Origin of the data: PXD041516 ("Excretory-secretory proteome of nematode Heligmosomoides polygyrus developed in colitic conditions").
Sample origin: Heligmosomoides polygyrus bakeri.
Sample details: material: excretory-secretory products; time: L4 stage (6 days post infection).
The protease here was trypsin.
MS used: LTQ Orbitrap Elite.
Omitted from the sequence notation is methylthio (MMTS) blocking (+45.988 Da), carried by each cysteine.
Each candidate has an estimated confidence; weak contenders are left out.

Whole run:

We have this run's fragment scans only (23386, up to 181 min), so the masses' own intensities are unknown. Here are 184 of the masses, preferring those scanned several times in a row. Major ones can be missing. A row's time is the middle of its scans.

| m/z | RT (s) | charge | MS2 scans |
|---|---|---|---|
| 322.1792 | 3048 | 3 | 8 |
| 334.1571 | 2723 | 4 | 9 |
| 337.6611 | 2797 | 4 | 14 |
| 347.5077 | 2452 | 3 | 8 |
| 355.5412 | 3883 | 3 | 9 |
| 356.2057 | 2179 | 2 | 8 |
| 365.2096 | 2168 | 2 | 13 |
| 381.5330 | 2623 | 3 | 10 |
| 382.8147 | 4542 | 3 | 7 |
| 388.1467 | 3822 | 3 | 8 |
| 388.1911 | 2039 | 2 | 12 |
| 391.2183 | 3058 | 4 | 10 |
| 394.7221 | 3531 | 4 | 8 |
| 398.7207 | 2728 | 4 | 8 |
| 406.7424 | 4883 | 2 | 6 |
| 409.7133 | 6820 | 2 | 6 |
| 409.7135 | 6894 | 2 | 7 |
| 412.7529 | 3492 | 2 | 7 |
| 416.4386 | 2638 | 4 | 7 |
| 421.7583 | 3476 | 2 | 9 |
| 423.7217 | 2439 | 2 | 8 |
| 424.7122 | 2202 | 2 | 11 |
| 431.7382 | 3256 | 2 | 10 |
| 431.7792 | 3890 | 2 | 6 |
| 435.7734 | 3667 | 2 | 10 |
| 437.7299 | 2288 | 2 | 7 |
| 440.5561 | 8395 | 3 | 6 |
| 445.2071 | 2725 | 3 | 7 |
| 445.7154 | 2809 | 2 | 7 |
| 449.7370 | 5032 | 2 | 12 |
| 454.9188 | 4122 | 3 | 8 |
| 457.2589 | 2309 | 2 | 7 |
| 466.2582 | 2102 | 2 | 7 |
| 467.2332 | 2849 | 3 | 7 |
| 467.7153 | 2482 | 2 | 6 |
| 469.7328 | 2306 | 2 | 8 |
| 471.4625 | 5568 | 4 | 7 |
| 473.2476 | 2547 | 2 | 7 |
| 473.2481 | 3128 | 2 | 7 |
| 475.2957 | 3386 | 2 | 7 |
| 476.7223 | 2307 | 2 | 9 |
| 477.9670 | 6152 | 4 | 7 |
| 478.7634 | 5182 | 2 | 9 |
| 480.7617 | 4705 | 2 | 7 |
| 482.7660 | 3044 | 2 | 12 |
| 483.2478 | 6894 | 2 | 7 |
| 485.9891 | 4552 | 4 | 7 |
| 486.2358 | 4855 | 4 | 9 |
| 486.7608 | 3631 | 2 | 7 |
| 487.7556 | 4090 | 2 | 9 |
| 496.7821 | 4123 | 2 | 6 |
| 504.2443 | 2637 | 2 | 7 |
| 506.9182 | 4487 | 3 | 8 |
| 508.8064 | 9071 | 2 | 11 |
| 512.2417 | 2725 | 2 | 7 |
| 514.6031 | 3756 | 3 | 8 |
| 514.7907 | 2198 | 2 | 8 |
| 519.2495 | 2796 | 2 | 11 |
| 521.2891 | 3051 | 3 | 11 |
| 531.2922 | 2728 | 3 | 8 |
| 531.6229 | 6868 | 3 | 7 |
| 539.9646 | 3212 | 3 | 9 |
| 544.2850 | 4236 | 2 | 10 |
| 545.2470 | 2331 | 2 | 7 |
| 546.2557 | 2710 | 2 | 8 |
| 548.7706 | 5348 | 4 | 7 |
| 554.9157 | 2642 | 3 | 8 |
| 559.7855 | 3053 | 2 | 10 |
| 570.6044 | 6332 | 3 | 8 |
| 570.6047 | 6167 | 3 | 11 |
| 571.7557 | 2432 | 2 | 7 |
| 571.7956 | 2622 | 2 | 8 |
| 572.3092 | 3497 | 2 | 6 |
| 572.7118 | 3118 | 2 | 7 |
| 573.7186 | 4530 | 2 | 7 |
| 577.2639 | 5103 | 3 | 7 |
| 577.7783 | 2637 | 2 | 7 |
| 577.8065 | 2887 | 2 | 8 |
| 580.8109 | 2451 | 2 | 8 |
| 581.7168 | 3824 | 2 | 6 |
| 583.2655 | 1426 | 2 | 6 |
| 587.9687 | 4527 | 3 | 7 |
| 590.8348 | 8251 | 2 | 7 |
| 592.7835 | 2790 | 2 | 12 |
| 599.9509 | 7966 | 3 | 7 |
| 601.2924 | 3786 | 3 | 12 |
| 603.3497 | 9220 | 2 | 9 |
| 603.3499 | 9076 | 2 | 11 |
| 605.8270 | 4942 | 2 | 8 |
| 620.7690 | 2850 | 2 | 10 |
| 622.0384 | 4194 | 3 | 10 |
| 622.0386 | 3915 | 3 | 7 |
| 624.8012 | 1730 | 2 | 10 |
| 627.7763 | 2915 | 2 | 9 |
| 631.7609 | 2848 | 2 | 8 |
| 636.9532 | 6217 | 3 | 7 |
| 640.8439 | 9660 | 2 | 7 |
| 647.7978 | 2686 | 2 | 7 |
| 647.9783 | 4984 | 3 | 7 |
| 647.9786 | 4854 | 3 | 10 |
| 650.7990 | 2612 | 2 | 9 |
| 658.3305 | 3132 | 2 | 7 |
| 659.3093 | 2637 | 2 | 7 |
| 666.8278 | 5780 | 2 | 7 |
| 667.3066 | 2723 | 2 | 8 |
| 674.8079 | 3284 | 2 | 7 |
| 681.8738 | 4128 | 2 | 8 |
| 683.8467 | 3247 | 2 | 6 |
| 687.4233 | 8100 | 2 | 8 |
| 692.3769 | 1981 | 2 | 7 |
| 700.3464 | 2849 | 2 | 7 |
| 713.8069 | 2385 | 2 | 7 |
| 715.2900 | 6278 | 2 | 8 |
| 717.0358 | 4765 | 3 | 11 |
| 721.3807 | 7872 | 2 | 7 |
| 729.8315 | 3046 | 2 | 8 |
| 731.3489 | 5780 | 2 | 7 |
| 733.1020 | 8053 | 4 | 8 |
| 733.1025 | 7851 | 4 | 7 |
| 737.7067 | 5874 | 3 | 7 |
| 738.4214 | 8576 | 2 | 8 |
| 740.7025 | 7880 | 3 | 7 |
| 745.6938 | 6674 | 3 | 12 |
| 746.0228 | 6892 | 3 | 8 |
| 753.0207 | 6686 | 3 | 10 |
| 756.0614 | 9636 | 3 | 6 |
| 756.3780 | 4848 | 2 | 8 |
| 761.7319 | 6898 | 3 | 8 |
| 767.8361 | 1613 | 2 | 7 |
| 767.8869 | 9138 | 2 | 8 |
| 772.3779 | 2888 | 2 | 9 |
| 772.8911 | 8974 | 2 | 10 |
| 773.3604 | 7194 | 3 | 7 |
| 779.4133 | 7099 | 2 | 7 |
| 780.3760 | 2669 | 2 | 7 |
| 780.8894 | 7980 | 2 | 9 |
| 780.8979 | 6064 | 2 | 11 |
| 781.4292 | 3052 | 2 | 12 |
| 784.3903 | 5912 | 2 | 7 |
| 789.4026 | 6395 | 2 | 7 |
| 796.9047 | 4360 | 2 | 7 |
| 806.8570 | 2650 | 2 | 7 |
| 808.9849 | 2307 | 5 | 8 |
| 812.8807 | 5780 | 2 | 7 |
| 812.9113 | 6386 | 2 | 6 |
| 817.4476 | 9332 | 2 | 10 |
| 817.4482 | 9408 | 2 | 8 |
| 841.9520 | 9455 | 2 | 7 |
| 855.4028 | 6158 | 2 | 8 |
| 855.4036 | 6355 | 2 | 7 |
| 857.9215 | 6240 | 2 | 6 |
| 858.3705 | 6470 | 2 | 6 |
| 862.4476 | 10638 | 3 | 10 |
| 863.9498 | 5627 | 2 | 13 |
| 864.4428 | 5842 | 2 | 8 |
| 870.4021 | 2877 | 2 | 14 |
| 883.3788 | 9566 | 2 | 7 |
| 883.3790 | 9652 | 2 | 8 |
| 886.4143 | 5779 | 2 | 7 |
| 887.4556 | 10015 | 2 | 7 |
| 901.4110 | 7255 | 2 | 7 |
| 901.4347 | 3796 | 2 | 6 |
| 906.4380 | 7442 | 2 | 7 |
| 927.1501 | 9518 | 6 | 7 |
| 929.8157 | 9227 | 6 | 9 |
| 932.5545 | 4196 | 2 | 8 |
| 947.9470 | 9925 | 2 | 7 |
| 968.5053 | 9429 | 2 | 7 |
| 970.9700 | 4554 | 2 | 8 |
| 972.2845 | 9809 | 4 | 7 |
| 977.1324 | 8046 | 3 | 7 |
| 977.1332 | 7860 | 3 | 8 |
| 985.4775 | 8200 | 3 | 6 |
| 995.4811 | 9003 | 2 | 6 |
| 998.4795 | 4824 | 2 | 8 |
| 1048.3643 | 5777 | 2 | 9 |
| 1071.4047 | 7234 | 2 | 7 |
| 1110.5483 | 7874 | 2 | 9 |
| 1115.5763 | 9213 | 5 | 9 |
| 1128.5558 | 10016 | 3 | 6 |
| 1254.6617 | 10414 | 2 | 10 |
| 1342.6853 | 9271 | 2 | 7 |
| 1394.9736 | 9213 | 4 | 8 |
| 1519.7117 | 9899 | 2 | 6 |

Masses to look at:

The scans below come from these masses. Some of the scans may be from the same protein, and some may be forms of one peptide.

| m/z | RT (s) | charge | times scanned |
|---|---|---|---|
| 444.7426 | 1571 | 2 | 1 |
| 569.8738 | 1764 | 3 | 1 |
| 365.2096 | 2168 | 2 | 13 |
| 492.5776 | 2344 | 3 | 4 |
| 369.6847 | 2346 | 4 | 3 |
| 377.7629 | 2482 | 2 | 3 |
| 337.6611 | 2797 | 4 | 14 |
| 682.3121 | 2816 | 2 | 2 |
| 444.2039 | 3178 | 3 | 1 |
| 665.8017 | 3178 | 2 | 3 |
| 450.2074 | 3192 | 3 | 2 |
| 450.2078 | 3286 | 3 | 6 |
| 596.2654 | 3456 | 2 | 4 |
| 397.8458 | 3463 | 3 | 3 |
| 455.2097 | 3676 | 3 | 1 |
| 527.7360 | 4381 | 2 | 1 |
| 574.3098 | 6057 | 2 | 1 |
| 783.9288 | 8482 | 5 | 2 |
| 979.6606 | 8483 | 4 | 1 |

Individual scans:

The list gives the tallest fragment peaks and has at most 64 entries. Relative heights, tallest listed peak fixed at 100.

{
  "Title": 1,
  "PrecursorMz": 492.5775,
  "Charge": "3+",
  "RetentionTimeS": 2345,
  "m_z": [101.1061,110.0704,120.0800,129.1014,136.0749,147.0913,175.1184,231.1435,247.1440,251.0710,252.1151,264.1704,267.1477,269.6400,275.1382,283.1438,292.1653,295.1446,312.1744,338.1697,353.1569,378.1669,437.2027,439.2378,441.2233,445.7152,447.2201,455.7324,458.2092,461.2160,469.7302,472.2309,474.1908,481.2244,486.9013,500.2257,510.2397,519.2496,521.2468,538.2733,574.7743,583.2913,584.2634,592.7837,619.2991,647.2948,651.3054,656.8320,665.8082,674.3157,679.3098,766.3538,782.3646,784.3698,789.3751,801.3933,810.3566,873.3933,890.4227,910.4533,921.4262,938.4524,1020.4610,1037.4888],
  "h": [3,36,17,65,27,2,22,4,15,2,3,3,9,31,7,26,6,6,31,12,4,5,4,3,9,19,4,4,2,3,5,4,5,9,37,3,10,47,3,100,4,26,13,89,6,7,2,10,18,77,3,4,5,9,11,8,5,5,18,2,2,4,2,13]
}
Assignment: KYFFTNHPEHR
Confidence: 99%
Protein: GLOBIN domain-containing protein (HPBE_LOCUS14590, A0A183G0G6)
Assignments:
- 101.1061: a1
- 110.0704: immonium H
- 120.0800: immonium F
- 136.0749: immonium Y
- 175.1184: y1
- 264.1704: a2
- 267.1477: internal-FF-28
- 269.6400: y4(2+)
- 275.1382: b2-17
- 292.1653: b2
- 295.1446: internal-FF
- 312.1744: y2
- 338.1697: y5(2+)
- 353.1569: internal-TNH
- 437.2027: y7-17(2+)
- 439.2378: b3
- 441.2233: y3
- 445.7152: y7(2+)
- 458.2092: internal-YFF
- 461.2160: b7-17(2+)
- 469.7302: b7(2+)
- 486.9013: prec-17(3+)
- 500.2257: internal-FTNH
- 510.2397: y8-18(2+)
- 519.2496: y8(2+)
- 521.2468: y4-17
- 538.2733: y4
- 592.7837: y9(2+)
- 651.3054: b10(2+)
- 665.8082: y10-17(2+)
- 674.3157: y10(2+)
- 784.3698: b6-17
- 789.3751: y6
- 801.3933: b6
- 873.3933: y7-17
- 890.4227: y7
- 910.4533: a7
- 921.4262: b7-17
- 938.4524: b7
- 1020.4610: y8-17
- 1037.4888: y8

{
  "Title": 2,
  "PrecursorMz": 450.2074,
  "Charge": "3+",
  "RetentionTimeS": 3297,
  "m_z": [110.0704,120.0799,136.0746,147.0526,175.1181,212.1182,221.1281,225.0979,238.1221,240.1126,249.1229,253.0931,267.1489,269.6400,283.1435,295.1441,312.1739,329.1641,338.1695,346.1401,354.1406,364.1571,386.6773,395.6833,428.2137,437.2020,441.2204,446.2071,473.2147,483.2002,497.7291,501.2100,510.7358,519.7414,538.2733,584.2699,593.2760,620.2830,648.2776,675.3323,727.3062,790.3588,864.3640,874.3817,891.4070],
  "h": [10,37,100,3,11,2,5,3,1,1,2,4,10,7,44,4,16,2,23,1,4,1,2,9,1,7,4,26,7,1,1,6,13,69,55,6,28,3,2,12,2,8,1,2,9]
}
Compared with scan 1, the neutral mass is about 127.11 Da lighter. The peaks in common include scan 1's y1, y3, y4, y4(2+) and y5(2+).
Assignment: YFFTN(deam)HPEHR
Confidence: 99%
Protein: GLOBIN domain-containing protein (HPBE_LOCUS14590, A0A183G0G6)
Assignments:
- 110.0704: immonium H
- 120.0799: immonium F
- 136.0746: immonium Y
- 175.1181: y1
- 221.1281: internal-FT-28
- 225.0979: internal-N(deam)H-28
- 249.1229: internal-FT
- 253.0931: internal-N(deam)H
- 267.1489: internal-FF-28
- 269.6400: y4(2+)
- 283.1435: a2
- 295.1441: internal-FF
- 329.1641: y5-18(2+)
- 338.1695: y5(2+)
- 354.1406: internal-TN(deam)H
- 386.6773: y6-18(2+)
- 395.6833: y6(2+)
- 437.2020: y7-18(2+)
- 441.2204: y3
- 446.2071: y7(2+)
- 501.2100: internal-FTN(deam)H
- 510.7358: y8-18(2+)
- 519.7414: y8(2+)
- 538.2733: y4
- 584.2699: y9-18(2+)
- 593.2760: y9(2+)
- 675.3323: y5
- 790.3588: y6
- 874.3817: y7-17
- 891.4070: y7

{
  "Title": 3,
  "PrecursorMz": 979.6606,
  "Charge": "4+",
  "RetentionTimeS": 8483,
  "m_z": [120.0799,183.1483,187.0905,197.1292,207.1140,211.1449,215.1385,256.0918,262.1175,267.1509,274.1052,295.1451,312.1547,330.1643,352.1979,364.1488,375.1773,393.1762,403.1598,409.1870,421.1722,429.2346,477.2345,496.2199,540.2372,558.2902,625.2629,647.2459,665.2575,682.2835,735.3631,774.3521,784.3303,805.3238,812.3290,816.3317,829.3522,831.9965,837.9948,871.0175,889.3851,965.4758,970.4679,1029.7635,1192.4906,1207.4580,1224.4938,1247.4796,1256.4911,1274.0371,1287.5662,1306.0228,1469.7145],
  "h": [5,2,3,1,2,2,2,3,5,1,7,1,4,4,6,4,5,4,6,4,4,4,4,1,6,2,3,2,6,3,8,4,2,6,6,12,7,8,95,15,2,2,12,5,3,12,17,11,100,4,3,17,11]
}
Assignment: ADSFFNFFDTIVPPTEDHKNEDDDDDDSHDLM(ox)R
Confidence: 90%
Protein: Nucleosome assembly protein 1-like 1 (HPBE_LOCUS6698, A0A183FIH4)
Assignments:
- 120.0799: immonium F
- 197.1292: internal-VP
- 215.1385: internal-TI
- 256.0918: b3-18
- 262.1175: internal-FN
- 267.1509: internal-FF-28
- 274.1052: b3
- 295.1451: internal-FF
- 312.1547: internal-DTI-18
- 330.1643: internal-DTI
- 364.1488: internal-FDT
- 393.1762: a4
- 403.1598: b4-18
- 409.1870: internal-FFN
- 421.1722: b4
- 429.2346: internal-DTIV
- 477.2345: internal-FDTI
- 496.2199: internal-SFFN
- 665.2575: b6-17
- 682.2835: b6
- 774.3521: y6
- 812.3290: b7-17
- 829.3522: b7
- 837.9948: y21(3+)
- 871.0175: y22(3+)
- 889.3851: y7
- 1029.7635: y26(3+)
- 1192.4906: b10
- 1224.4938: y21-64(2+)
- 1247.4796: y21-18(2+)
- 1256.4911: y21(2+)
- 1287.5662: b11-18
- 1306.0228: y22(2+)

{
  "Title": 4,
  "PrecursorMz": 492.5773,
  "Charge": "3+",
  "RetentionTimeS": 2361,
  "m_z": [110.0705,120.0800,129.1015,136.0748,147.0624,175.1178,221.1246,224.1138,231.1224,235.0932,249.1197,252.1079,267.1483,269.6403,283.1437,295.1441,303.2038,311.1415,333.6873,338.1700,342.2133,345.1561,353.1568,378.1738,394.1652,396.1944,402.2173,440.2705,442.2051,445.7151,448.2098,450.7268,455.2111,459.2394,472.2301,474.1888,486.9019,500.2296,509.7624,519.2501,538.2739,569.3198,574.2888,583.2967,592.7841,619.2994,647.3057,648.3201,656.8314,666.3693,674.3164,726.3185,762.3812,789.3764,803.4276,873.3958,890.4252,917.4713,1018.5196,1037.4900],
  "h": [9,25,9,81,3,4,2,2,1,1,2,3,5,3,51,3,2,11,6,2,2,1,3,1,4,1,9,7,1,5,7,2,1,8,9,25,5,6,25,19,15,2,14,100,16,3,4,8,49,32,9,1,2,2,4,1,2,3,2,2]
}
Against scan 2, this peptide measures about 127.11 Da heavier. Moved by the same mass, divided by the ion's charge: scan 2's y6 to 917.4713 (y7 here), y6(2+) to 459.2394 (y7(2+) here), y7 to 1018.5196 (y8 here), y7(2+) to 509.7624 (y8(2+) here), y8(2+) to 583.2967 (y9(2+) here).
Assignment: YFFTNHPEHRK
Confidence: 99%
Protein: GLOBIN domain-containing protein (HPBE_LOCUS14590, A0A183G0G6)
Assignments:
- 110.0705: immonium H
- 120.0800: immonium F
- 129.1015: y1-18
- 136.0748: immonium Y
- 224.1138: internal-NH-28
- 252.1079: internal-NH
- 267.1483: internal-FF-28
- 283.1437: a2
- 295.1441: internal-FF
- 311.1415: b2
- 333.6873: y5(2+)
- 353.1568: internal-TNH
- 396.1944: internal-FFT
- 402.2173: y6(2+)
- 440.2705: y3
- 450.7268: y7-17(2+)
- 459.2394: y7(2+)
- 486.9019: prec-17(3+)
- 509.7624: y8(2+)
- 569.3198: y4
- 574.2888: y9-18(2+)
- 583.2967: y9(2+)
- 648.3201: y10-17(2+)
- 656.8314: y10(2+)
- 666.3693: y5
- 803.4276: y6
- 917.4713: y7
- 1018.5196: y8

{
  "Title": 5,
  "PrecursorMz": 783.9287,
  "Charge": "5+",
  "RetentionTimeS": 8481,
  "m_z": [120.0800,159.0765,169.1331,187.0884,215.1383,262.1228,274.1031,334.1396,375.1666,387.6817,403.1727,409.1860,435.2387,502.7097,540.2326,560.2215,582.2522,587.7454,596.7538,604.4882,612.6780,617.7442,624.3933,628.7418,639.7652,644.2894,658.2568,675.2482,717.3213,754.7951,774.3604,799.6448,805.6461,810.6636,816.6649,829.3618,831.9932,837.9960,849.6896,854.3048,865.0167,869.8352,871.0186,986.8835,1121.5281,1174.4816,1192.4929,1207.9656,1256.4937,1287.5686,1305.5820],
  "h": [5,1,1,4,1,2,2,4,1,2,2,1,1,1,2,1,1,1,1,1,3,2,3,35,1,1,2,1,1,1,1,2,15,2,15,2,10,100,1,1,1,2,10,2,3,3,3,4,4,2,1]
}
The same neutral mass as scan 3, in a different charge state and at about the same time. The peaks in common include scan 3's b3, b10, y6, y21(2+), y21(3+) and y22(3+).
Assignment: ADSFFNFFDTIVPPTEDHKNEDDDDDDSHDLM(ox)R
Confidence: 90%
Protein: Nucleosome assembly protein 1-like 1 (HPBE_LOCUS6698, A0A183FIH4)
Assignments:
- 120.0800: immonium F
- 159.0765: a2
- 215.1383: internal-TI
- 274.1031: b3
- 387.6817: y6(2+)
- 409.1860: internal-FFN
- 435.2387: y3
- 502.7097: y8(2+)
- 540.2326: internal-PPTED
- 560.2215: y9(2+)
- 658.2568: y16(3+)
- 675.2482: y11(2+)
- 774.3604: y6
- 805.6461: y20(3+)
- 837.9960: y21(3+)
- 854.3048: y14(2+)
- 871.0186: y22(3+)
- 986.8835: y16(2+)
- 1174.4816: b10-18
- 1192.4929: b10
- 1207.9656: y20(2+)
- 1256.4937: y21(2+)
- 1287.5686: b11-18
- 1305.5820: b11

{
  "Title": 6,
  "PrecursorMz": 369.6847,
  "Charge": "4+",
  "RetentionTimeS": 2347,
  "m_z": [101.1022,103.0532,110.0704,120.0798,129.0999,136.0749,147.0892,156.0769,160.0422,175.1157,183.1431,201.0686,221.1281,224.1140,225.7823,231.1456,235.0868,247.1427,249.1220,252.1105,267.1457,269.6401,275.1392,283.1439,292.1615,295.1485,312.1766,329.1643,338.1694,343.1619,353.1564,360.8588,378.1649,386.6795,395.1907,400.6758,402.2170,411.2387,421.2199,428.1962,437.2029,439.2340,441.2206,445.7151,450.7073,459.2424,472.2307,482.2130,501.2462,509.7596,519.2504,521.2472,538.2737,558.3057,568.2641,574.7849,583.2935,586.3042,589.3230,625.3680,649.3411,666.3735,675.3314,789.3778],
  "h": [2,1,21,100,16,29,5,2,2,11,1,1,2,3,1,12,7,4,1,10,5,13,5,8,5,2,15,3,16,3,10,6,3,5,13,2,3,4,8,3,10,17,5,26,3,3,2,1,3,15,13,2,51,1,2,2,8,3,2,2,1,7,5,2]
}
Same neutral mass as scan 1, at another charge and at about the same time. Recurring here: scan 1's y2, y3, y4, y4(2+), y5(2+), y6, y7(2+) and y8(2+).
Assignment: KYFFTNHPEHR
Confidence: 99%
Protein: GLOBIN domain-containing protein (HPBE_LOCUS14590, A0A183G0G6)
Assignments:
- 110.0704: immonium H
- 120.0798: immonium F
- 136.0749: immonium Y
- 221.1281: internal-FT-28
- 224.1140: internal-NH-28
- 225.7823: y5(3+)
- 249.1220: internal-FT
- 252.1105: internal-NH
- 269.6401: y4(2+)
- 275.1392: b2-17
- 295.1485: y2-17
- 312.1766: y2
- 329.1643: y5-18(2+)
- 338.1694: y5(2+)
- 353.1564: internal-TNH
- 386.6795: y6-17(2+)
- 395.1907: y6(2+)
- 411.2387: a3
- 421.2199: b3-18
- 437.2029: y7-17(2+)
- 439.2340: b3
- 441.2206: y3
- 445.7151: y7(2+)
- 519.2504: y8(2+)
- 521.2472: y4-17
- 538.2737: y4
- 558.3057: a4
- 586.3042: b4
- 675.3314: y5
- 789.3778: y6

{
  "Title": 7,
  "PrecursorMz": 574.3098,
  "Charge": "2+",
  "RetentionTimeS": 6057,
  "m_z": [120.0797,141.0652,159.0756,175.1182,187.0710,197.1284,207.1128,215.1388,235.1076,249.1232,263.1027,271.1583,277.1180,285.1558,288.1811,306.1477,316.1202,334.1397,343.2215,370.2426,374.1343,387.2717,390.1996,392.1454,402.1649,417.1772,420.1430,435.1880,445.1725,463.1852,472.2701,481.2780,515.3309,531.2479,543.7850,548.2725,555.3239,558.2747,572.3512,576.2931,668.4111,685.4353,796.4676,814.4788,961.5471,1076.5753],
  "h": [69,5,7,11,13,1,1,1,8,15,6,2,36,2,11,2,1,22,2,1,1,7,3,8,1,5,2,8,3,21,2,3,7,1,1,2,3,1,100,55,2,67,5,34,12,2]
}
Assignment: ADFEIGQVLR
Confidence: 99%
Protein: Nucleosome assembly protein 1-like 1 (HPBE_LOCUS6698, A0A183FIH4)
Assignments:
- 120.0797: immonium F
- 159.0756: a2
- 175.1182: y1
- 187.0710: b2
- 235.1076: internal-DF-28
- 249.1232: internal-FE-28
- 263.1027: internal-DF
- 277.1180: internal-FE
- 285.1558: internal-GQV
- 306.1477: a3
- 334.1397: b3
- 343.2215: y6(2+)
- 370.2426: y3-17
- 374.1343: internal-DFE-18
- 387.2717: y3
- 390.1996: internal-FEI
- 392.1454: internal-DFE
- 435.1880: a4
- 445.1725: b4-18
- 463.1852: b4
- 472.2701: y8-18(2+)
- 481.2780: y8(2+)
- 515.3309: y4
- 555.3239: y5-17
- 572.3512: y5
- 668.4111: y6-17
- 685.4353: y6
- 796.4676: y7-18
- 814.4788: y7
- 961.5471: y8
- 1076.5753: y9

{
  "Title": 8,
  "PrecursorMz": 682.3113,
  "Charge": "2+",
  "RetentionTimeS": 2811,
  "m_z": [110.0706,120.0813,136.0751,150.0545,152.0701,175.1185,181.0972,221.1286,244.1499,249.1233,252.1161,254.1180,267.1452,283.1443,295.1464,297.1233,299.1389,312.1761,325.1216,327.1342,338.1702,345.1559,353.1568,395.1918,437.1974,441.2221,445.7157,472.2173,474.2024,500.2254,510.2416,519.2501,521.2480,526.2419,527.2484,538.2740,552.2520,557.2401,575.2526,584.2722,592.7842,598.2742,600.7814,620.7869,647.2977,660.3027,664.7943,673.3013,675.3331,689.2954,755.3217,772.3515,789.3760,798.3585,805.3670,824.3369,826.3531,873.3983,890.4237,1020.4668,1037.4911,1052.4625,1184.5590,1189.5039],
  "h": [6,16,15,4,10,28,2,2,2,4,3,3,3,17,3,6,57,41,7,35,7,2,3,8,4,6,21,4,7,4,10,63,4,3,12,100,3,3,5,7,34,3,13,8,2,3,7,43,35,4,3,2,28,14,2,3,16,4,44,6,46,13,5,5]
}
Assignment: none found

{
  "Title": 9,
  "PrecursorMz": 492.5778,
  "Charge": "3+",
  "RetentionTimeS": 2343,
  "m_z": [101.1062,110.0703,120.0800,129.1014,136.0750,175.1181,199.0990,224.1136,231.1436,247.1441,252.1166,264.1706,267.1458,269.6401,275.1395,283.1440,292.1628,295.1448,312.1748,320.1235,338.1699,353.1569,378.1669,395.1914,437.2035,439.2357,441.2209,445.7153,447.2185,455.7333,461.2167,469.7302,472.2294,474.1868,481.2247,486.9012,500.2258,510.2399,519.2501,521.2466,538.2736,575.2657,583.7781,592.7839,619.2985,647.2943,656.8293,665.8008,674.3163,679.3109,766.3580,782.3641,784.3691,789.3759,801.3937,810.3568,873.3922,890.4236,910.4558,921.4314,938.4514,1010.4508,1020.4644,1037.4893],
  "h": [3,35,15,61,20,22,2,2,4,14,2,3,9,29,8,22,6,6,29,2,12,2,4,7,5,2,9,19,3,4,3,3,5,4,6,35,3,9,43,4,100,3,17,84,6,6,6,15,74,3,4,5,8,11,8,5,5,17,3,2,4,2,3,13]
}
The same precursor as scan 1 and at about the same time. The peaks in common include that scan's y5(2+), y6, y7, y7(2+), y8, y8(2+), y9(2+) and y10(2+).
Assignment: KYFFTNHPEHR
Confidence: 99%
Protein: GLOBIN domain-containing protein (HPBE_LOCUS14590, A0A183G0G6)
Assignments:
- 101.1062: a1
- 110.0703: immonium H
- 120.0800: immonium F
- 136.0750: immonium Y
- 175.1181: y1
- 264.1706: a2
- 269.6401: y4(2+)
- 275.1395: b2-17
- 292.1628: b2
- 295.1448: internal-FF
- 312.1748: y2
- 338.1699: y5(2+)
- 353.1569: internal-TNH
- 395.1914: y6(2+)
- 437.2035: y7-17(2+)
- 439.2357: b3
- 441.2209: y3
- 445.7153: y7(2+)
- 461.2167: b7-17(2+)
- 469.7302: b7(2+)
- 486.9012: prec-17(3+)
- 500.2258: internal-FTNH
- 510.2399: y8-18(2+)
- 519.2501: y8(2+)
- 521.2466: y4-17
- 538.2736: y4
- 583.7781: y9-18(2+)
- 592.7839: y9(2+)
- 665.8008: y10-17(2+)
- 674.3163: y10(2+)
- 784.3691: b6-17
- 789.3759: y6
- 801.3937: b6
- 873.3922: y7-17
- 890.4236: y7
- 910.4558: a7
- 921.4314: b7-17
- 938.4514: b7
- 1020.4644: y8-17
- 1037.4893: y8

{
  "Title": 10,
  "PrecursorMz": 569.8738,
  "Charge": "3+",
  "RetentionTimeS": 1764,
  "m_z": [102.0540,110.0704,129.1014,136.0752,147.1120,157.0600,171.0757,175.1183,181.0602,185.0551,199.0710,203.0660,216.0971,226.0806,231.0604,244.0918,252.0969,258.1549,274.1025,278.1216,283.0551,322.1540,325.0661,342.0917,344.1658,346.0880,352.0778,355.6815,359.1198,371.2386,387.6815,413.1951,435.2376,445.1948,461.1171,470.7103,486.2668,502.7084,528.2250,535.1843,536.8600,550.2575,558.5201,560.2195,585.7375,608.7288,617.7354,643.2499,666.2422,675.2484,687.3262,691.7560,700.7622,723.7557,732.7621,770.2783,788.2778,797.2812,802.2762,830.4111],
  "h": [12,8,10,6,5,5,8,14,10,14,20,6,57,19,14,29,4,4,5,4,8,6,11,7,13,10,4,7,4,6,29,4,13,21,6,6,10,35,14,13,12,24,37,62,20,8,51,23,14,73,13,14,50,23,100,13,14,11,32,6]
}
Against scan 5, the neutral mass is about 2208.01 Da lighter. The peaks in common include that scan's y3, y6(2+), y8(2+), y9(2+) and y11(2+).
Assignment: NEDDDDDDSHDLM(ox)R
Confidence: 99%
Protein: Nucleosome assembly protein 1-like 1 (HPBE_LOCUS6698, A0A183FIH4)
Assignments:
- 102.0540: immonium E
- 110.0704: immonium H
- 175.1183: y1
- 185.0551: internal-DS-18
- 203.0660: internal-DS
- 216.0971: a2
- 226.0806: b2-18
- 231.0604: internal-DD
- 244.0918: b2
- 258.1549: y2-64
- 322.1540: y2
- 342.0917: b3-17
- 344.1658: y5(2+)
- 346.0880: internal-DDD
- 355.6815: y6-64(2+)
- 359.1198: b3
- 371.2386: y3-64
- 387.6815: y6(2+)
- 413.1951: y7-64(2+)
- 435.2376: y3
- 445.1948: y7(2+)
- 461.1171: internal-DDDD
- 470.7103: y8-64(2+)
- 486.2668: y4-64
- 502.7084: y8(2+)
- 528.2250: y9-64(2+)
- 560.2195: y9(2+)
- 585.7375: y10-64(2+)
- 608.7288: y10-18(2+)
- 617.7354: y10(2+)
- 643.2499: y11-64(2+)
- 666.2422: y11-18(2+)
- 675.2484: y11(2+)
- 687.3262: y5
- 700.7622: y12-64(2+)
- 723.7557: y12-18(2+)
- 732.7621: y12(2+)
- 788.2778: y13-18(2+)
- 797.2812: y13(2+)

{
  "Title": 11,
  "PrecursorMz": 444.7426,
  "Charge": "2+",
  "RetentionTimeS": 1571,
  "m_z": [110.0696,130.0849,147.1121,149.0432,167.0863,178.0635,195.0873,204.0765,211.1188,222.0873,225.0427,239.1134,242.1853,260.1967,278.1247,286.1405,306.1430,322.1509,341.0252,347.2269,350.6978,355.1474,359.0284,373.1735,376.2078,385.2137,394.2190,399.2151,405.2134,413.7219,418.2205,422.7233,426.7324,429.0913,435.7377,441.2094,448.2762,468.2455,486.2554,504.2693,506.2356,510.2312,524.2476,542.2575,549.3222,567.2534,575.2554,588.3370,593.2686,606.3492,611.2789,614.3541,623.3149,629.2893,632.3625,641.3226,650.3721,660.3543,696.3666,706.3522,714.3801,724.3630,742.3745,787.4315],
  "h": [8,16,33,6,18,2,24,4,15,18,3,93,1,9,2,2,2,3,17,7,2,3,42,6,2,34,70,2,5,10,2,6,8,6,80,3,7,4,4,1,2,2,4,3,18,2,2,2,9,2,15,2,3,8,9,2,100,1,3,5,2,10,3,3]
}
Assignment: THTTTSLK
Confidence: 99%
Protein: GLOBIN domain-containing protein (HPBE_LOCUS14590, A0A183G0G6)
Assignments:
- 110.0696: immonium H
- 130.0849: y1-17
- 147.1121: y1
- 211.1188: a2
- 239.1134: b2
- 242.1853: y2-18
- 260.1967: y2
- 306.1430: b6-18(2+)
- 322.1509: b3-18
- 347.2269: y3
- 385.2137: y7-18(2+)
- 394.2190: y7(2+)
- 435.7377: prec-18(2+)
- 441.2094: b4
- 448.2762: y4
- 524.2476: b5-18
- 542.2575: b5
- 549.3222: y5
- 611.2789: b6-18
- 629.2893: b6
- 632.3625: y6-18
- 650.3721: y6
- 714.3801: a7
- 724.3630: b7-18
- 742.3745: b7
- 787.4315: y7

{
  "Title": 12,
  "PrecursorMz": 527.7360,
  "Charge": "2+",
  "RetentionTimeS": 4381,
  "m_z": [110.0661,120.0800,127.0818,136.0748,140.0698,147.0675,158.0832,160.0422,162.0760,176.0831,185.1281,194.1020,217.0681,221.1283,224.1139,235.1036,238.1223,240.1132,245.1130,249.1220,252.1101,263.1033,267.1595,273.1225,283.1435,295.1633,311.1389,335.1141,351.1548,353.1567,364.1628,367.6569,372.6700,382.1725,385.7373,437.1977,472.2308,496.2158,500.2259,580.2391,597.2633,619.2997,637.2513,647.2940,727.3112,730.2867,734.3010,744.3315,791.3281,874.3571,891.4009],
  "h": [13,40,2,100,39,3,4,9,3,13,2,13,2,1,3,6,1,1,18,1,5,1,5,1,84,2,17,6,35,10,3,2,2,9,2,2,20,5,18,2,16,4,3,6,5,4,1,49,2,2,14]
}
Compared with scan 4, the neutral mass is about 421.25 Da lighter. Recurring here: scan 4's b2. Shifted by that mass, divided by the ion's charge: scan 4's y5 to 245.1130 (y2 here), y6 to 382.1725 (y3 here), y7 to 496.2158 (y4 here), y8 to 597.2633 (y5 here), y9(2+) to 372.6700 (y6(2+) here).
Assignment: YFFTNHPE
Confidence: 99%
Protein: GLOBIN domain-containing protein (HPBE_LOCUS14590, A0A183G0G6)
Assignments:
- 120.0800: immonium F
- 136.0748: immonium Y
- 221.1283: internal-FT-28
- 224.1139: internal-NH-28
- 245.1130: y2
- 249.1220: internal-FT
- 252.1101: internal-NH
- 283.1435: a2
- 311.1389: b2
- 353.1567: internal-TNH
- 364.1628: y3-18
- 372.6700: y6(2+)
- 382.1725: y3
- 437.1977: y7-18(2+)
- 496.2158: y4
- 500.2259: internal-FTNH
- 580.2391: y5-17
- 597.2633: y5
- 727.3112: y6-17
- 744.3315: y6
- 891.4009: y7

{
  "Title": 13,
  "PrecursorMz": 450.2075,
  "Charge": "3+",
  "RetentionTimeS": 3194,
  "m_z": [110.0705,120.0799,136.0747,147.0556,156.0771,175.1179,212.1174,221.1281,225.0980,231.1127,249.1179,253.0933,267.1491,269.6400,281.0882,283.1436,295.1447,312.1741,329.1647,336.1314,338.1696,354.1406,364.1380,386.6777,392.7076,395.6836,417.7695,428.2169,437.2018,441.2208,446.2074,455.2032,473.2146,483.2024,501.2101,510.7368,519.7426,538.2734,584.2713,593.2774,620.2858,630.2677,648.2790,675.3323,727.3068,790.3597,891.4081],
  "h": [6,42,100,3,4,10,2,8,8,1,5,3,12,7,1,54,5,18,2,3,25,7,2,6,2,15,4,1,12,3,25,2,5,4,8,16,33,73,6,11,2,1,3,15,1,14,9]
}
The same precursor as scan 2, but 2 min earlier. The peaks in common include that scan's y5, y5(2+), y6, y6(2+), y7, y7(2+), y8(2+) and y9(2+).
Assignment: YFFTN(deam)HPEHR
Confidence: 99%
Protein: GLOBIN domain-containing protein (HPBE_LOCUS14590, A0A183G0G6)
Assignments:
- 110.0705: immonium H
- 120.0799: immonium F
- 136.0747: immonium Y
- 175.1179: y1
- 225.0980: internal-N(deam)H-28
- 253.0933: internal-N(deam)H
- 267.1491: internal-FF-28
- 269.6400: y4(2+)
- 283.1436: a2
- 295.1447: internal-FF
- 329.1647: y5-18(2+)
- 336.1314: internal-TN(deam)H-18
- 338.1696: y5(2+)
- 354.1406: internal-TN(deam)H
- 386.6777: y6-18(2+)
- 395.6836: y6(2+)
- 437.2018: y7-18(2+)
- 441.2208: y3
- 446.2074: y7(2+)
- 501.2101: internal-FTN(deam)H
- 510.7368: y8-18(2+)
- 519.7426: y8(2+)
- 538.2734: y4
- 584.2713: y9-18(2+)
- 593.2774: y9(2+)
- 675.3323: y5
- 790.3597: y6
- 891.4081: y7

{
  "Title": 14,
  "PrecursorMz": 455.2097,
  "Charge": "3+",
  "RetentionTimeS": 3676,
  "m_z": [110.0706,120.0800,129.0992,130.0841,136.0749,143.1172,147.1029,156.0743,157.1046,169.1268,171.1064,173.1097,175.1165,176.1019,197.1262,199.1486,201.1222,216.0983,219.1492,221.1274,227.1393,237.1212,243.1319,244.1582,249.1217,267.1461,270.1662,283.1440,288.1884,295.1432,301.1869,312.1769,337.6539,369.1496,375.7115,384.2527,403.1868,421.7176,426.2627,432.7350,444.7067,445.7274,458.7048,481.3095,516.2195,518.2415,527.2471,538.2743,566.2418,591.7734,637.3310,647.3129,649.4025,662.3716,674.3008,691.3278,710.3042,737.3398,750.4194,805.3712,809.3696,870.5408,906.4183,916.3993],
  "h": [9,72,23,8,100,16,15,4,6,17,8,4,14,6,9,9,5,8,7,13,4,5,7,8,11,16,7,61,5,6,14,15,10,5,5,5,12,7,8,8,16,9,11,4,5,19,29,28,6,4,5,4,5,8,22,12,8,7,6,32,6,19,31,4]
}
Relative to scan 13, the neutral mass is about 15.01 Da heavier. The peaks in common include scan 13's y1 and y4. Moved by the same mass, divided by the ion's charge: that scan's y6 to 805.3712, y6(2+) to 403.1868, y7 to 906.4183, y8(2+) to 527.2471.
Assignment: YFFTNH(ox)PEHR
Confidence: 70%
Competing matches: other (confidence 30%)
Protein: GLOBIN domain-containing protein (HPBE_LOCUS14590, A0A183G0G6), if the peptide is right
Assignments:
- 110.0706: immonium H
- 120.0800: immonium F
- 136.0749: immonium Y
- 175.1165: y1
- 216.0983: internal-TN
- 221.1274: internal-FT-28
- 249.1217: internal-FT
- 283.1440: a2
- 295.1432: internal-FF
- 312.1769: y2
- 337.6539: y5-17(2+)
- 369.1496: internal-TNH(ox)
- 403.1868: y6(2+)
- 444.7067: y7-18(2+)
- 516.2195: internal-FTNH(ox)
- 518.2415: y8-18(2+)
- 527.2471: y8(2+)
- 538.2743: y4
- 591.7734: y9-18(2+)
- 674.3008: y5-17
- 691.3278: y5
- 805.3712: y6
- 906.4183: y7

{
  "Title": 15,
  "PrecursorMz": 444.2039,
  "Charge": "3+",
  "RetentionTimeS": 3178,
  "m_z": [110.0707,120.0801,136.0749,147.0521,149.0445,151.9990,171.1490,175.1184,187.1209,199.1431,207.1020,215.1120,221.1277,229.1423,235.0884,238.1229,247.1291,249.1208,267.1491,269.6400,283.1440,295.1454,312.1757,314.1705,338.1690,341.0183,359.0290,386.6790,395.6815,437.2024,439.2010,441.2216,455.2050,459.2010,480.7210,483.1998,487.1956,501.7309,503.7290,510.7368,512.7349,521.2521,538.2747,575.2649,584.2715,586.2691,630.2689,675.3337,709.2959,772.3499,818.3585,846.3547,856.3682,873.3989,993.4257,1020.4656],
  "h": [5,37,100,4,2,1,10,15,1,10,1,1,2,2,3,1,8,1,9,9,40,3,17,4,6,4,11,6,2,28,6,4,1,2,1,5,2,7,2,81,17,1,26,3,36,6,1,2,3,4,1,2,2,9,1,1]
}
Relative to scan 2, this peptide measures about 18.01 Da lighter. Recurring here: that scan's y1, y3, y4, y4(2+), y5 and y5(2+). Shifted by that mass, divided by the ion's charge: that scan's y6 to 772.3499, y6(2+) to 386.6790, y7 to 873.3989, y7(2+) to 437.2024, y8(2+) to 510.7368.
Assignment: YFFTN(-nh3)HPEHR
Confidence: 75%
Competing matches: other (confidence 25%)
Protein: GLOBIN domain-containing protein (HPBE_LOCUS14590, A0A183G0G6), if the peptide is right
Assignments:
- 110.0707: immonium H
- 120.0801: immonium F
- 136.0749: immonium Y
- 175.1184: y1
- 267.1491: internal-FF-28
- 269.6400: y4(2+)
- 283.1440: a2
- 295.1454: internal-FF
- 312.1757: y2
- 338.1690: y5(2+)
- 386.6790: y6(2+)
- 437.2024: y7(2+)
- 441.2216: y3
- 483.1998: internal-FTN(-nh3)H
- 501.7309: y8-18(2+)
- 510.7368: y8(2+)
- 521.2521: y4-17
- 538.2747: y4
- 575.2649: y9-18(2+)
- 584.2715: y9(2+)
- 675.3337: y5
- 772.3499: y6
- 856.3682: y7-17
- 873.3989: y7
- 1020.4656: y8

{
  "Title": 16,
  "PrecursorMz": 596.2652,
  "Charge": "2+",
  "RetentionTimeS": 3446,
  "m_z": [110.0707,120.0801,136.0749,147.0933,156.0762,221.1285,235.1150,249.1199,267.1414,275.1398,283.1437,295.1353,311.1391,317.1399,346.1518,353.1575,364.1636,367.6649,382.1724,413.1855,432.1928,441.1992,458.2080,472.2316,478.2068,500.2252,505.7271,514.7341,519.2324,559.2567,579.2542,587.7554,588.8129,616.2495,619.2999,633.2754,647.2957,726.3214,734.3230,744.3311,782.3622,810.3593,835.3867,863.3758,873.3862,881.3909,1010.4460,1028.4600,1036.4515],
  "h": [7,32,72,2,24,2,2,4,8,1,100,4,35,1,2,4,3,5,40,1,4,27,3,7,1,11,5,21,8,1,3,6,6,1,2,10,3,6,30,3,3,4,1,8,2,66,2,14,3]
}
Compared with scan 12, this peptide measures about 137.06 Da heavier. Recurring here: scan 12's b2. Moved by the same mass: scan 12's y2 to 382.1724 (y3 here), y3 to 519.2324 (y4 here), y4 to 633.2754 (y5 here), y5 to 734.3230 (y6 here), y6 to 881.3909 (y7 here).
Assignment: YFFTNHPEH
Confidence: 99%
Protein: GLOBIN domain-containing protein (HPBE_LOCUS14590, A0A183G0G6)
Assignments:
- 110.0707: immonium H
- 120.0801: immonium F
- 136.0749: immonium Y
- 156.0762: y1
- 283.1437: a2
- 311.1391: b2
- 317.1399: y5(2+)
- 353.1575: internal-TNH
- 364.1636: y3-18
- 367.6649: y6(2+)
- 382.1724: y3
- 432.1928: y7-18(2+)
- 441.1992: y7(2+)
- 458.2080: b3
- 478.2068: internal-NHPE
- 500.2252: internal-FTNH
- 505.7271: y8-18(2+)
- 514.7341: y8(2+)
- 519.2324: y4
- 559.2567: b4
- 587.7554: prec-17(2+)
- 616.2495: y5-17
- 633.2754: y5
- 734.3230: y6
- 782.3622: a6
- 810.3593: b6
- 863.3758: y7-18
- 881.3909: y7
- 1010.4460: y8-18
- 1028.4600: y8
- 1036.4515: b8

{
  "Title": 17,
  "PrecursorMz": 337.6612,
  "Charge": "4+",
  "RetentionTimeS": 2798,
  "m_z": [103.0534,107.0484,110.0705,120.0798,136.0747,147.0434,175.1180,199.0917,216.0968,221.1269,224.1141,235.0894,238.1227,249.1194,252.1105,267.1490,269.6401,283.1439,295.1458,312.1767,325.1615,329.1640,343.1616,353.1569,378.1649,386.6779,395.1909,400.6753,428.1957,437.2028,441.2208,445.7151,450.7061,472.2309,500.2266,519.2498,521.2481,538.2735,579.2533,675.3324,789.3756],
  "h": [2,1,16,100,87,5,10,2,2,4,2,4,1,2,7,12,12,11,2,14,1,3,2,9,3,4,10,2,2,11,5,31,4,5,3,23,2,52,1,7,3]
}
Relative to scan 2, this peptide measures about 0.98 Da lighter. Recurring here: that scan's y1, y3, y4, y4(2+) and y5. Moved by the same mass, divided by the ion's charge: that scan's y6 to 789.3756, y6(2+) to 395.1909, y7(2+) to 445.7151, y8(2+) to 519.2498.
Assignment: YFFTNHPEHR
Confidence: 99%
Protein: GLOBIN domain-containing protein (HPBE_LOCUS14590, A0A183G0G6)
Assignments:
- 110.0705: immonium H
- 120.0798: immonium F
- 136.0747: immonium Y
- 175.1180: y1
- 216.0968: internal-TN
- 224.1141: internal-NH-28
- 252.1105: internal-NH
- 267.1490: internal-FF-28
- 269.6401: y4(2+)
- 283.1439: a2
- 295.1458: internal-FF
- 312.1767: y2
- 329.1640: y5-18(2+)
- 353.1569: internal-TNH
- 386.6779: y6-17(2+)
- 395.1909: y6(2+)
- 437.2028: y7-17(2+)
- 441.2208: y3
- 445.7151: y7(2+)
- 500.2266: internal-FTNH
- 519.2498: y8(2+)
- 521.2481: y4-17
- 538.2735: y4
- 675.3324: y5
- 789.3756: y6

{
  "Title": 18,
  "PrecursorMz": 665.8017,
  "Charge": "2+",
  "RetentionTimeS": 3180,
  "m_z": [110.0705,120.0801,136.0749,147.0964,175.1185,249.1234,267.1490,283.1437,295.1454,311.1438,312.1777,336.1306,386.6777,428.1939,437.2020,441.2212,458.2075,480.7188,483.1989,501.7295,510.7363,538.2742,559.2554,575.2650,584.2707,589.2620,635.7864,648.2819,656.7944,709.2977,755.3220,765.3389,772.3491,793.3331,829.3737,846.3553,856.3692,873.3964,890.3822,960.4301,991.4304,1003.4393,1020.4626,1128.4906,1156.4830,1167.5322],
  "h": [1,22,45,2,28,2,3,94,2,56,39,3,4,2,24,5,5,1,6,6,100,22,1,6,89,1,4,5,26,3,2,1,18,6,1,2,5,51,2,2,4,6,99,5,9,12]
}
Compared with scan 17, this peptide measures about 17.03 Da lighter. Shared peaks include scan 17's y1, y2, y3 and y4. Shifted by that mass, divided by the ion's charge: that scan's y6 to 772.3491, y6(2+) to 386.6777, y7(2+) to 437.2020, y8(2+) to 510.7363.
Assignment: YFFTN(-nh3)HPEHR
Confidence: 75%
Competing matches: other (confidence 25%)
Protein: GLOBIN domain-containing protein (HPBE_LOCUS14590, A0A183G0G6), if the peptide is right
Assignments:
- 110.0705: immonium H
- 120.0801: immonium F
- 136.0749: immonium Y
- 175.1185: y1
- 249.1234: internal-FT
- 267.1490: internal-FF-28
- 283.1437: a2
- 295.1454: internal-FF
- 312.1777: y2
- 336.1306: internal-TN(-nh3)H
- 386.6777: y6(2+)
- 428.1939: y7-18(2+)
- 437.2020: y7(2+)
- 441.2212: y3
- 458.2075: b3
- 483.1989: internal-FTN(-nh3)H
- 501.7295: y8-18(2+)
- 510.7363: y8(2+)
- 538.2742: y4
- 559.2554: b4
- 575.2650: y9-18(2+)
- 584.2707: y9(2+)
- 656.7944: prec-18(2+)
- 755.3220: y6-17
- 765.3389: a6
- 772.3491: y6
- 793.3331: b6
- 856.3692: y7-17
- 873.3964: y7
- 890.3822: b7
- 1003.4393: y8-17
- 1020.4626: y8
- 1128.4906: a9
- 1156.4830: b9
- 1167.5322: y9

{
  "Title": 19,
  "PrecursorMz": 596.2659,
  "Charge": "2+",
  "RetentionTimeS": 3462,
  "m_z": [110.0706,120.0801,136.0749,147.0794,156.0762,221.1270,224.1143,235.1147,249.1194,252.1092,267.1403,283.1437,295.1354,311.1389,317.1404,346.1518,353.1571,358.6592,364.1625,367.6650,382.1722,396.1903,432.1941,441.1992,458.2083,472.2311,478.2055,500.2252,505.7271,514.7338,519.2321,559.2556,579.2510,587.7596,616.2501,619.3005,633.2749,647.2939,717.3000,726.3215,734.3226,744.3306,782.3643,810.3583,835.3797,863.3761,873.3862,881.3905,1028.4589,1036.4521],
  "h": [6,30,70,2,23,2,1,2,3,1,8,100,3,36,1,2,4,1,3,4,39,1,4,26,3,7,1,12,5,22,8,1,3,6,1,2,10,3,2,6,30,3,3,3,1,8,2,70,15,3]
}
The same precursor as scan 16 and at about the same time. Recurring here: scan 16's y5, y5(2+), y6, y6(2+), y7, y7(2+), y8 and y8(2+).
Assignment: YFFTNHPEH
Confidence: 99%
Protein: GLOBIN domain-containing protein (HPBE_LOCUS14590, A0A183G0G6)
Assignments:
- 110.0706: immonium H
- 120.0801: immonium F
- 136.0749: immonium Y
- 156.0762: y1
- 224.1143: internal-NH-28
- 252.1092: internal-NH
- 283.1437: a2
- 311.1389: b2
- 317.1404: y5(2+)
- 353.1571: internal-TNH
- 358.6592: y6-18(2+)
- 364.1625: y3-18
- 367.6650: y6(2+)
- 382.1722: y3
- 396.1903: internal-FFT
- 432.1941: y7-18(2+)
- 441.1992: y7(2+)
- 458.2083: b3
- 478.2055: internal-NHPE
- 500.2252: internal-FTNH
- 505.7271: y8-18(2+)
- 514.7338: y8(2+)
- 519.2321: y4
- 559.2556: b4
- 616.2501: y5-17
- 633.2749: y5
- 717.3000: y6-17
- 734.3226: y6
- 782.3643: a6
- 810.3583: b6
- 863.3761: y7-18
- 881.3905: y7
- 1028.4589: y8
- 1036.4521: b8

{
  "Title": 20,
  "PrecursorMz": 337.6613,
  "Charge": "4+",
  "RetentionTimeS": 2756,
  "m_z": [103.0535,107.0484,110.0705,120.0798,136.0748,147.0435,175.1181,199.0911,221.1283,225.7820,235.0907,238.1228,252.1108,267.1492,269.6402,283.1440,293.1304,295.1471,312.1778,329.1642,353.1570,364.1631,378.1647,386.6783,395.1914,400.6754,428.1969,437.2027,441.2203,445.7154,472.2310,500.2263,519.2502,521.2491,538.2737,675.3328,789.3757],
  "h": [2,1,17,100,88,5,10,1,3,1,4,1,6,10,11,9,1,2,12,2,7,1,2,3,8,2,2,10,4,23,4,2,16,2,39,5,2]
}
Same precursor as scan 17. Recurring here: scan 17's y3, y4, y4(2+), y5, y6, y6(2+), y7(2+) and y8(2+).
Assignment: YFFTNHPEHR
Confidence: 99%
Protein: GLOBIN domain-containing protein (HPBE_LOCUS14590, A0A183G0G6)
Assignments:
- 110.0705: immonium H
- 120.0798: immonium F
- 136.0748: immonium Y
- 175.1181: y1
- 225.7820: y5(3+)
- 252.1108: internal-NH
- 269.6402: y4(2+)
- 283.1440: a2
- 293.1304: b2-18
- 312.1778: y2
- 329.1642: y5-18(2+)
- 353.1570: internal-TNH
- 364.1631: internal-HPE
- 386.6783: y6-17(2+)
- 395.1914: y6(2+)
- 437.2027: y7-17(2+)
- 441.2203: y3
- 445.7154: y7(2+)
- 500.2263: internal-FTNH
- 519.2502: y8(2+)
- 521.2491: y4-17
- 538.2737: y4
- 675.3328: y5
- 789.3757: y6

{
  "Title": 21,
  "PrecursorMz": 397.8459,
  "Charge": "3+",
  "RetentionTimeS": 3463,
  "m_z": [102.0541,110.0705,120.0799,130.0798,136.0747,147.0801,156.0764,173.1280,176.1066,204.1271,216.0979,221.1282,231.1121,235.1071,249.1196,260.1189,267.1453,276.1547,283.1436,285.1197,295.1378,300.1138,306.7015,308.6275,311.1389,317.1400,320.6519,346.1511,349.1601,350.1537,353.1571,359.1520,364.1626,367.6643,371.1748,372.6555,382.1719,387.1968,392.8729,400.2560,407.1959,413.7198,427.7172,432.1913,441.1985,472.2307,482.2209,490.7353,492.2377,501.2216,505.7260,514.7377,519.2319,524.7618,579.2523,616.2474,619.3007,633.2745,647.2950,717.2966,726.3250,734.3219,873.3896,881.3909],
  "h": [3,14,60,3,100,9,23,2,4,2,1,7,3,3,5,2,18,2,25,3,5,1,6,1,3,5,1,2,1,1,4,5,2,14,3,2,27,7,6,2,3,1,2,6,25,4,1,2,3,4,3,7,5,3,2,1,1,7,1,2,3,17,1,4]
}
The same neutral mass as scan 16, in a different charge state and at about the same time. Shared peaks include that scan's y4, y5, y5(2+), y6, y6(2+), y7, y7(2+) and y8(2+).
Assignment: YFFTNHPEH
Confidence: 99%
Protein: GLOBIN domain-containing protein (HPBE_LOCUS14590, A0A183G0G6)
Assignments:
- 102.0541: immonium E
- 110.0705: immonium H
- 120.0799: immonium F
- 136.0747: immonium Y
- 156.0764: y1
- 216.0979: internal-TN
- 260.1189: y4(2+)
- 283.1436: a2
- 285.1197: y2
- 308.6275: y5-17(2+)
- 311.1389: b2
- 317.1400: y5(2+)
- 349.1601: internal-NHP
- 353.1571: internal-TNH
- 359.1520: y6-17(2+)
- 364.1626: y3-18
- 367.6643: y6(2+)
- 382.1719: y3
- 432.1913: y7-18(2+)
- 441.1985: y7(2+)
- 501.2216: y4-18
- 505.7260: y8-18(2+)
- 514.7377: y8(2+)
- 519.2319: y4
- 616.2474: y5-17
- 633.2745: y5
- 717.2966: y6-17
- 734.3219: y6
- 881.3909: y7

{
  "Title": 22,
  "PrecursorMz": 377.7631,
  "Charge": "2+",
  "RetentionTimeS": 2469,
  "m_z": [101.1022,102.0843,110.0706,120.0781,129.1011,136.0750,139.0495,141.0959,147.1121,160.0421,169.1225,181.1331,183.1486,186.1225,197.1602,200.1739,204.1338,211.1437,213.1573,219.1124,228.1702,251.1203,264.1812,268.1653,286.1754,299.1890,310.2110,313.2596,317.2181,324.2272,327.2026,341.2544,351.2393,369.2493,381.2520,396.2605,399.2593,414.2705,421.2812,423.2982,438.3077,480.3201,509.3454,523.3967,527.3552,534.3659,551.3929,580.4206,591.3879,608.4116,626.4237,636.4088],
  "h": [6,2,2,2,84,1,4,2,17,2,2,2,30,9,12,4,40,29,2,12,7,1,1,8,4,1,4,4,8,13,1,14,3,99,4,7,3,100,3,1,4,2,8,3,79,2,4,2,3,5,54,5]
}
Assignment: KVLPLGK
Confidence: 99%
Protein: GLOBIN domain-containing protein (HPBE_LOCUS14590, A0A183G0G6)
Assignments:
- 129.1011: y1-18
- 147.1121: y1
- 186.1225: y2-18
- 200.1739: a2
- 204.1338: y2
- 211.1437: b2-17
- 228.1702: b2
- 264.1812: y5(2+)
- 268.1653: internal-PLG
- 310.2110: internal-VLP
- 313.2596: a3
- 317.2181: y3
- 324.2272: b3-17
- 341.2544: b3
- 369.2493: prec-17(2+)
- 381.2520: internal-LPLG
- 396.2605: y4-18
- 414.2705: y4
- 421.2812: b4-17
- 423.2982: internal-VLPL
- 438.3077: b4
- 523.3967: a5
- 527.3552: y5
- 534.3659: b5-17
- 551.3929: b5
- 580.4206: a6
- 591.3879: b6-17
- 608.4116: b6
- 626.4237: y6

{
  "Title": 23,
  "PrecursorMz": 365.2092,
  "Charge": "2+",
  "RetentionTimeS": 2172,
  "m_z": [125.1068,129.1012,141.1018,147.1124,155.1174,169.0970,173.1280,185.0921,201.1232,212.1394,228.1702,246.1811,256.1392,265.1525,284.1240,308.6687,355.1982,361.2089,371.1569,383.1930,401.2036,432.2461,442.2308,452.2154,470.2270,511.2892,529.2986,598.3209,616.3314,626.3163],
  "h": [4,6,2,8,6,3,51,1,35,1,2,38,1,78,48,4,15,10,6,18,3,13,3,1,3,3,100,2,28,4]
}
Assignment: LSPADVK
Confidence: 99%
Protein: GLOBIN domain-containing protein (HPBE_LOCUS14590, A0A183G0G6)
Assignments:
- 129.1012: y1-18
- 141.1018: internal-PA-28
- 147.1124: y1
- 169.0970: internal-PA
- 173.1280: a2
- 185.0921: internal-SP
- 201.1232: b2
- 228.1702: y2-18
- 246.1811: y2
- 265.1525: y5(2+)
- 284.1240: internal-PAD
- 308.6687: y6(2+)
- 361.2089: y3
- 371.1569: internal-SPAD
- 383.1930: internal-PADV
- 432.2461: y4
- 511.2892: y5-18
- 529.2986: y5
- 598.3209: y6-18
- 616.3314: y6

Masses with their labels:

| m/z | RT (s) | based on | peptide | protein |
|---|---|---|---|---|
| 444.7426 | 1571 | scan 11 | THTTTSLK | GLOBIN domain-containing protein (A0A183G0G6) |
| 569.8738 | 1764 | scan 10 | NEDDDDDDSHDLM(ox)R | Nucleosome assembly protein 1-like 1 (A0A183FIH4) |
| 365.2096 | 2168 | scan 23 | LSPADVK | GLOBIN domain-containing protein (A0A183G0G6) |
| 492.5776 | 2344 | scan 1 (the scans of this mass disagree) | KYFFTNHPEHR | GLOBIN domain-containing protein (A0A183G0G6) |
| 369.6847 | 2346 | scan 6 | KYFFTNHPEHR | GLOBIN domain-containing protein (A0A183G0G6) |
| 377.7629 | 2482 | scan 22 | KVLPLGK | GLOBIN domain-containing protein (A0A183G0G6) |
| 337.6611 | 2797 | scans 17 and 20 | YFFTNHPEHR | GLOBIN domain-containing protein (A0A183G0G6) |
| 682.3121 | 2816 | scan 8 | unassigned | - |
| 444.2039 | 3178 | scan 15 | YFFTN(-nh3)HPEHR (uncertain) | GLOBIN domain-containing protein (A0A183G0G6), if the peptide is right |
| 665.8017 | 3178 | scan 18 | YFFTN(-nh3)HPEHR (uncertain) | GLOBIN domain-containing protein (A0A183G0G6), if the peptide is right |
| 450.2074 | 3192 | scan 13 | YFFTN(deam)HPEHR | GLOBIN domain-containing protein (A0A183G0G6) |
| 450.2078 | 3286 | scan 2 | YFFTN(deam)HPEHR | GLOBIN domain-containing protein (A0A183G0G6) |
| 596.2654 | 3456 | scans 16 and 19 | YFFTNHPEH | GLOBIN domain-containing protein (A0A183G0G6) |
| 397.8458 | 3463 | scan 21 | YFFTNHPEH | GLOBIN domain-containing protein (A0A183G0G6) |
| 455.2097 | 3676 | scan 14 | YFFTNH(ox)PEHR (uncertain) | GLOBIN domain-containing protein (A0A183G0G6), if the peptide is right |
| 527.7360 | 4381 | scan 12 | YFFTNHPE | GLOBIN domain-containing protein (A0A183G0G6) |
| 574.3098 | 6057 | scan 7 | ADFEIGQVLR | Nucleosome assembly protein 1-like 1 (A0A183FIH4) |
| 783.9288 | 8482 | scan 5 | ADSFFNFFDTIVPPTEDHKNEDDDDDDSHDLM(ox)R | Nucleosome assembly protein 1-like 1 (A0A183FIH4) |
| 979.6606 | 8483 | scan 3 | ADSFFNFFDTIVPPTEDHKNEDDDDDDSHDLM(ox)R | Nucleosome assembly protein 1-like 1 (A0A183FIH4) |

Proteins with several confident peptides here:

- Scans 1, 2, 4, 6, 9, 11, 12, 13, 16, 17, 19, 20, 21, 22 and 23: 8 peptides of GLOBIN domain-containing protein (HPBE_LOCUS14590, A0A183G0G6). These scans cover residues 19-39 and 52-63 of its 176 residues. Scans 14, 15 and 18 may belong here too.
- Scans 3, 5, 7 and 10: 3 peptides of Nucleosome assembly protein 1-like 1 (HPBE_LOCUS6698, A0A183FIH4). These scans cover residues 243-285 of its 325 residues.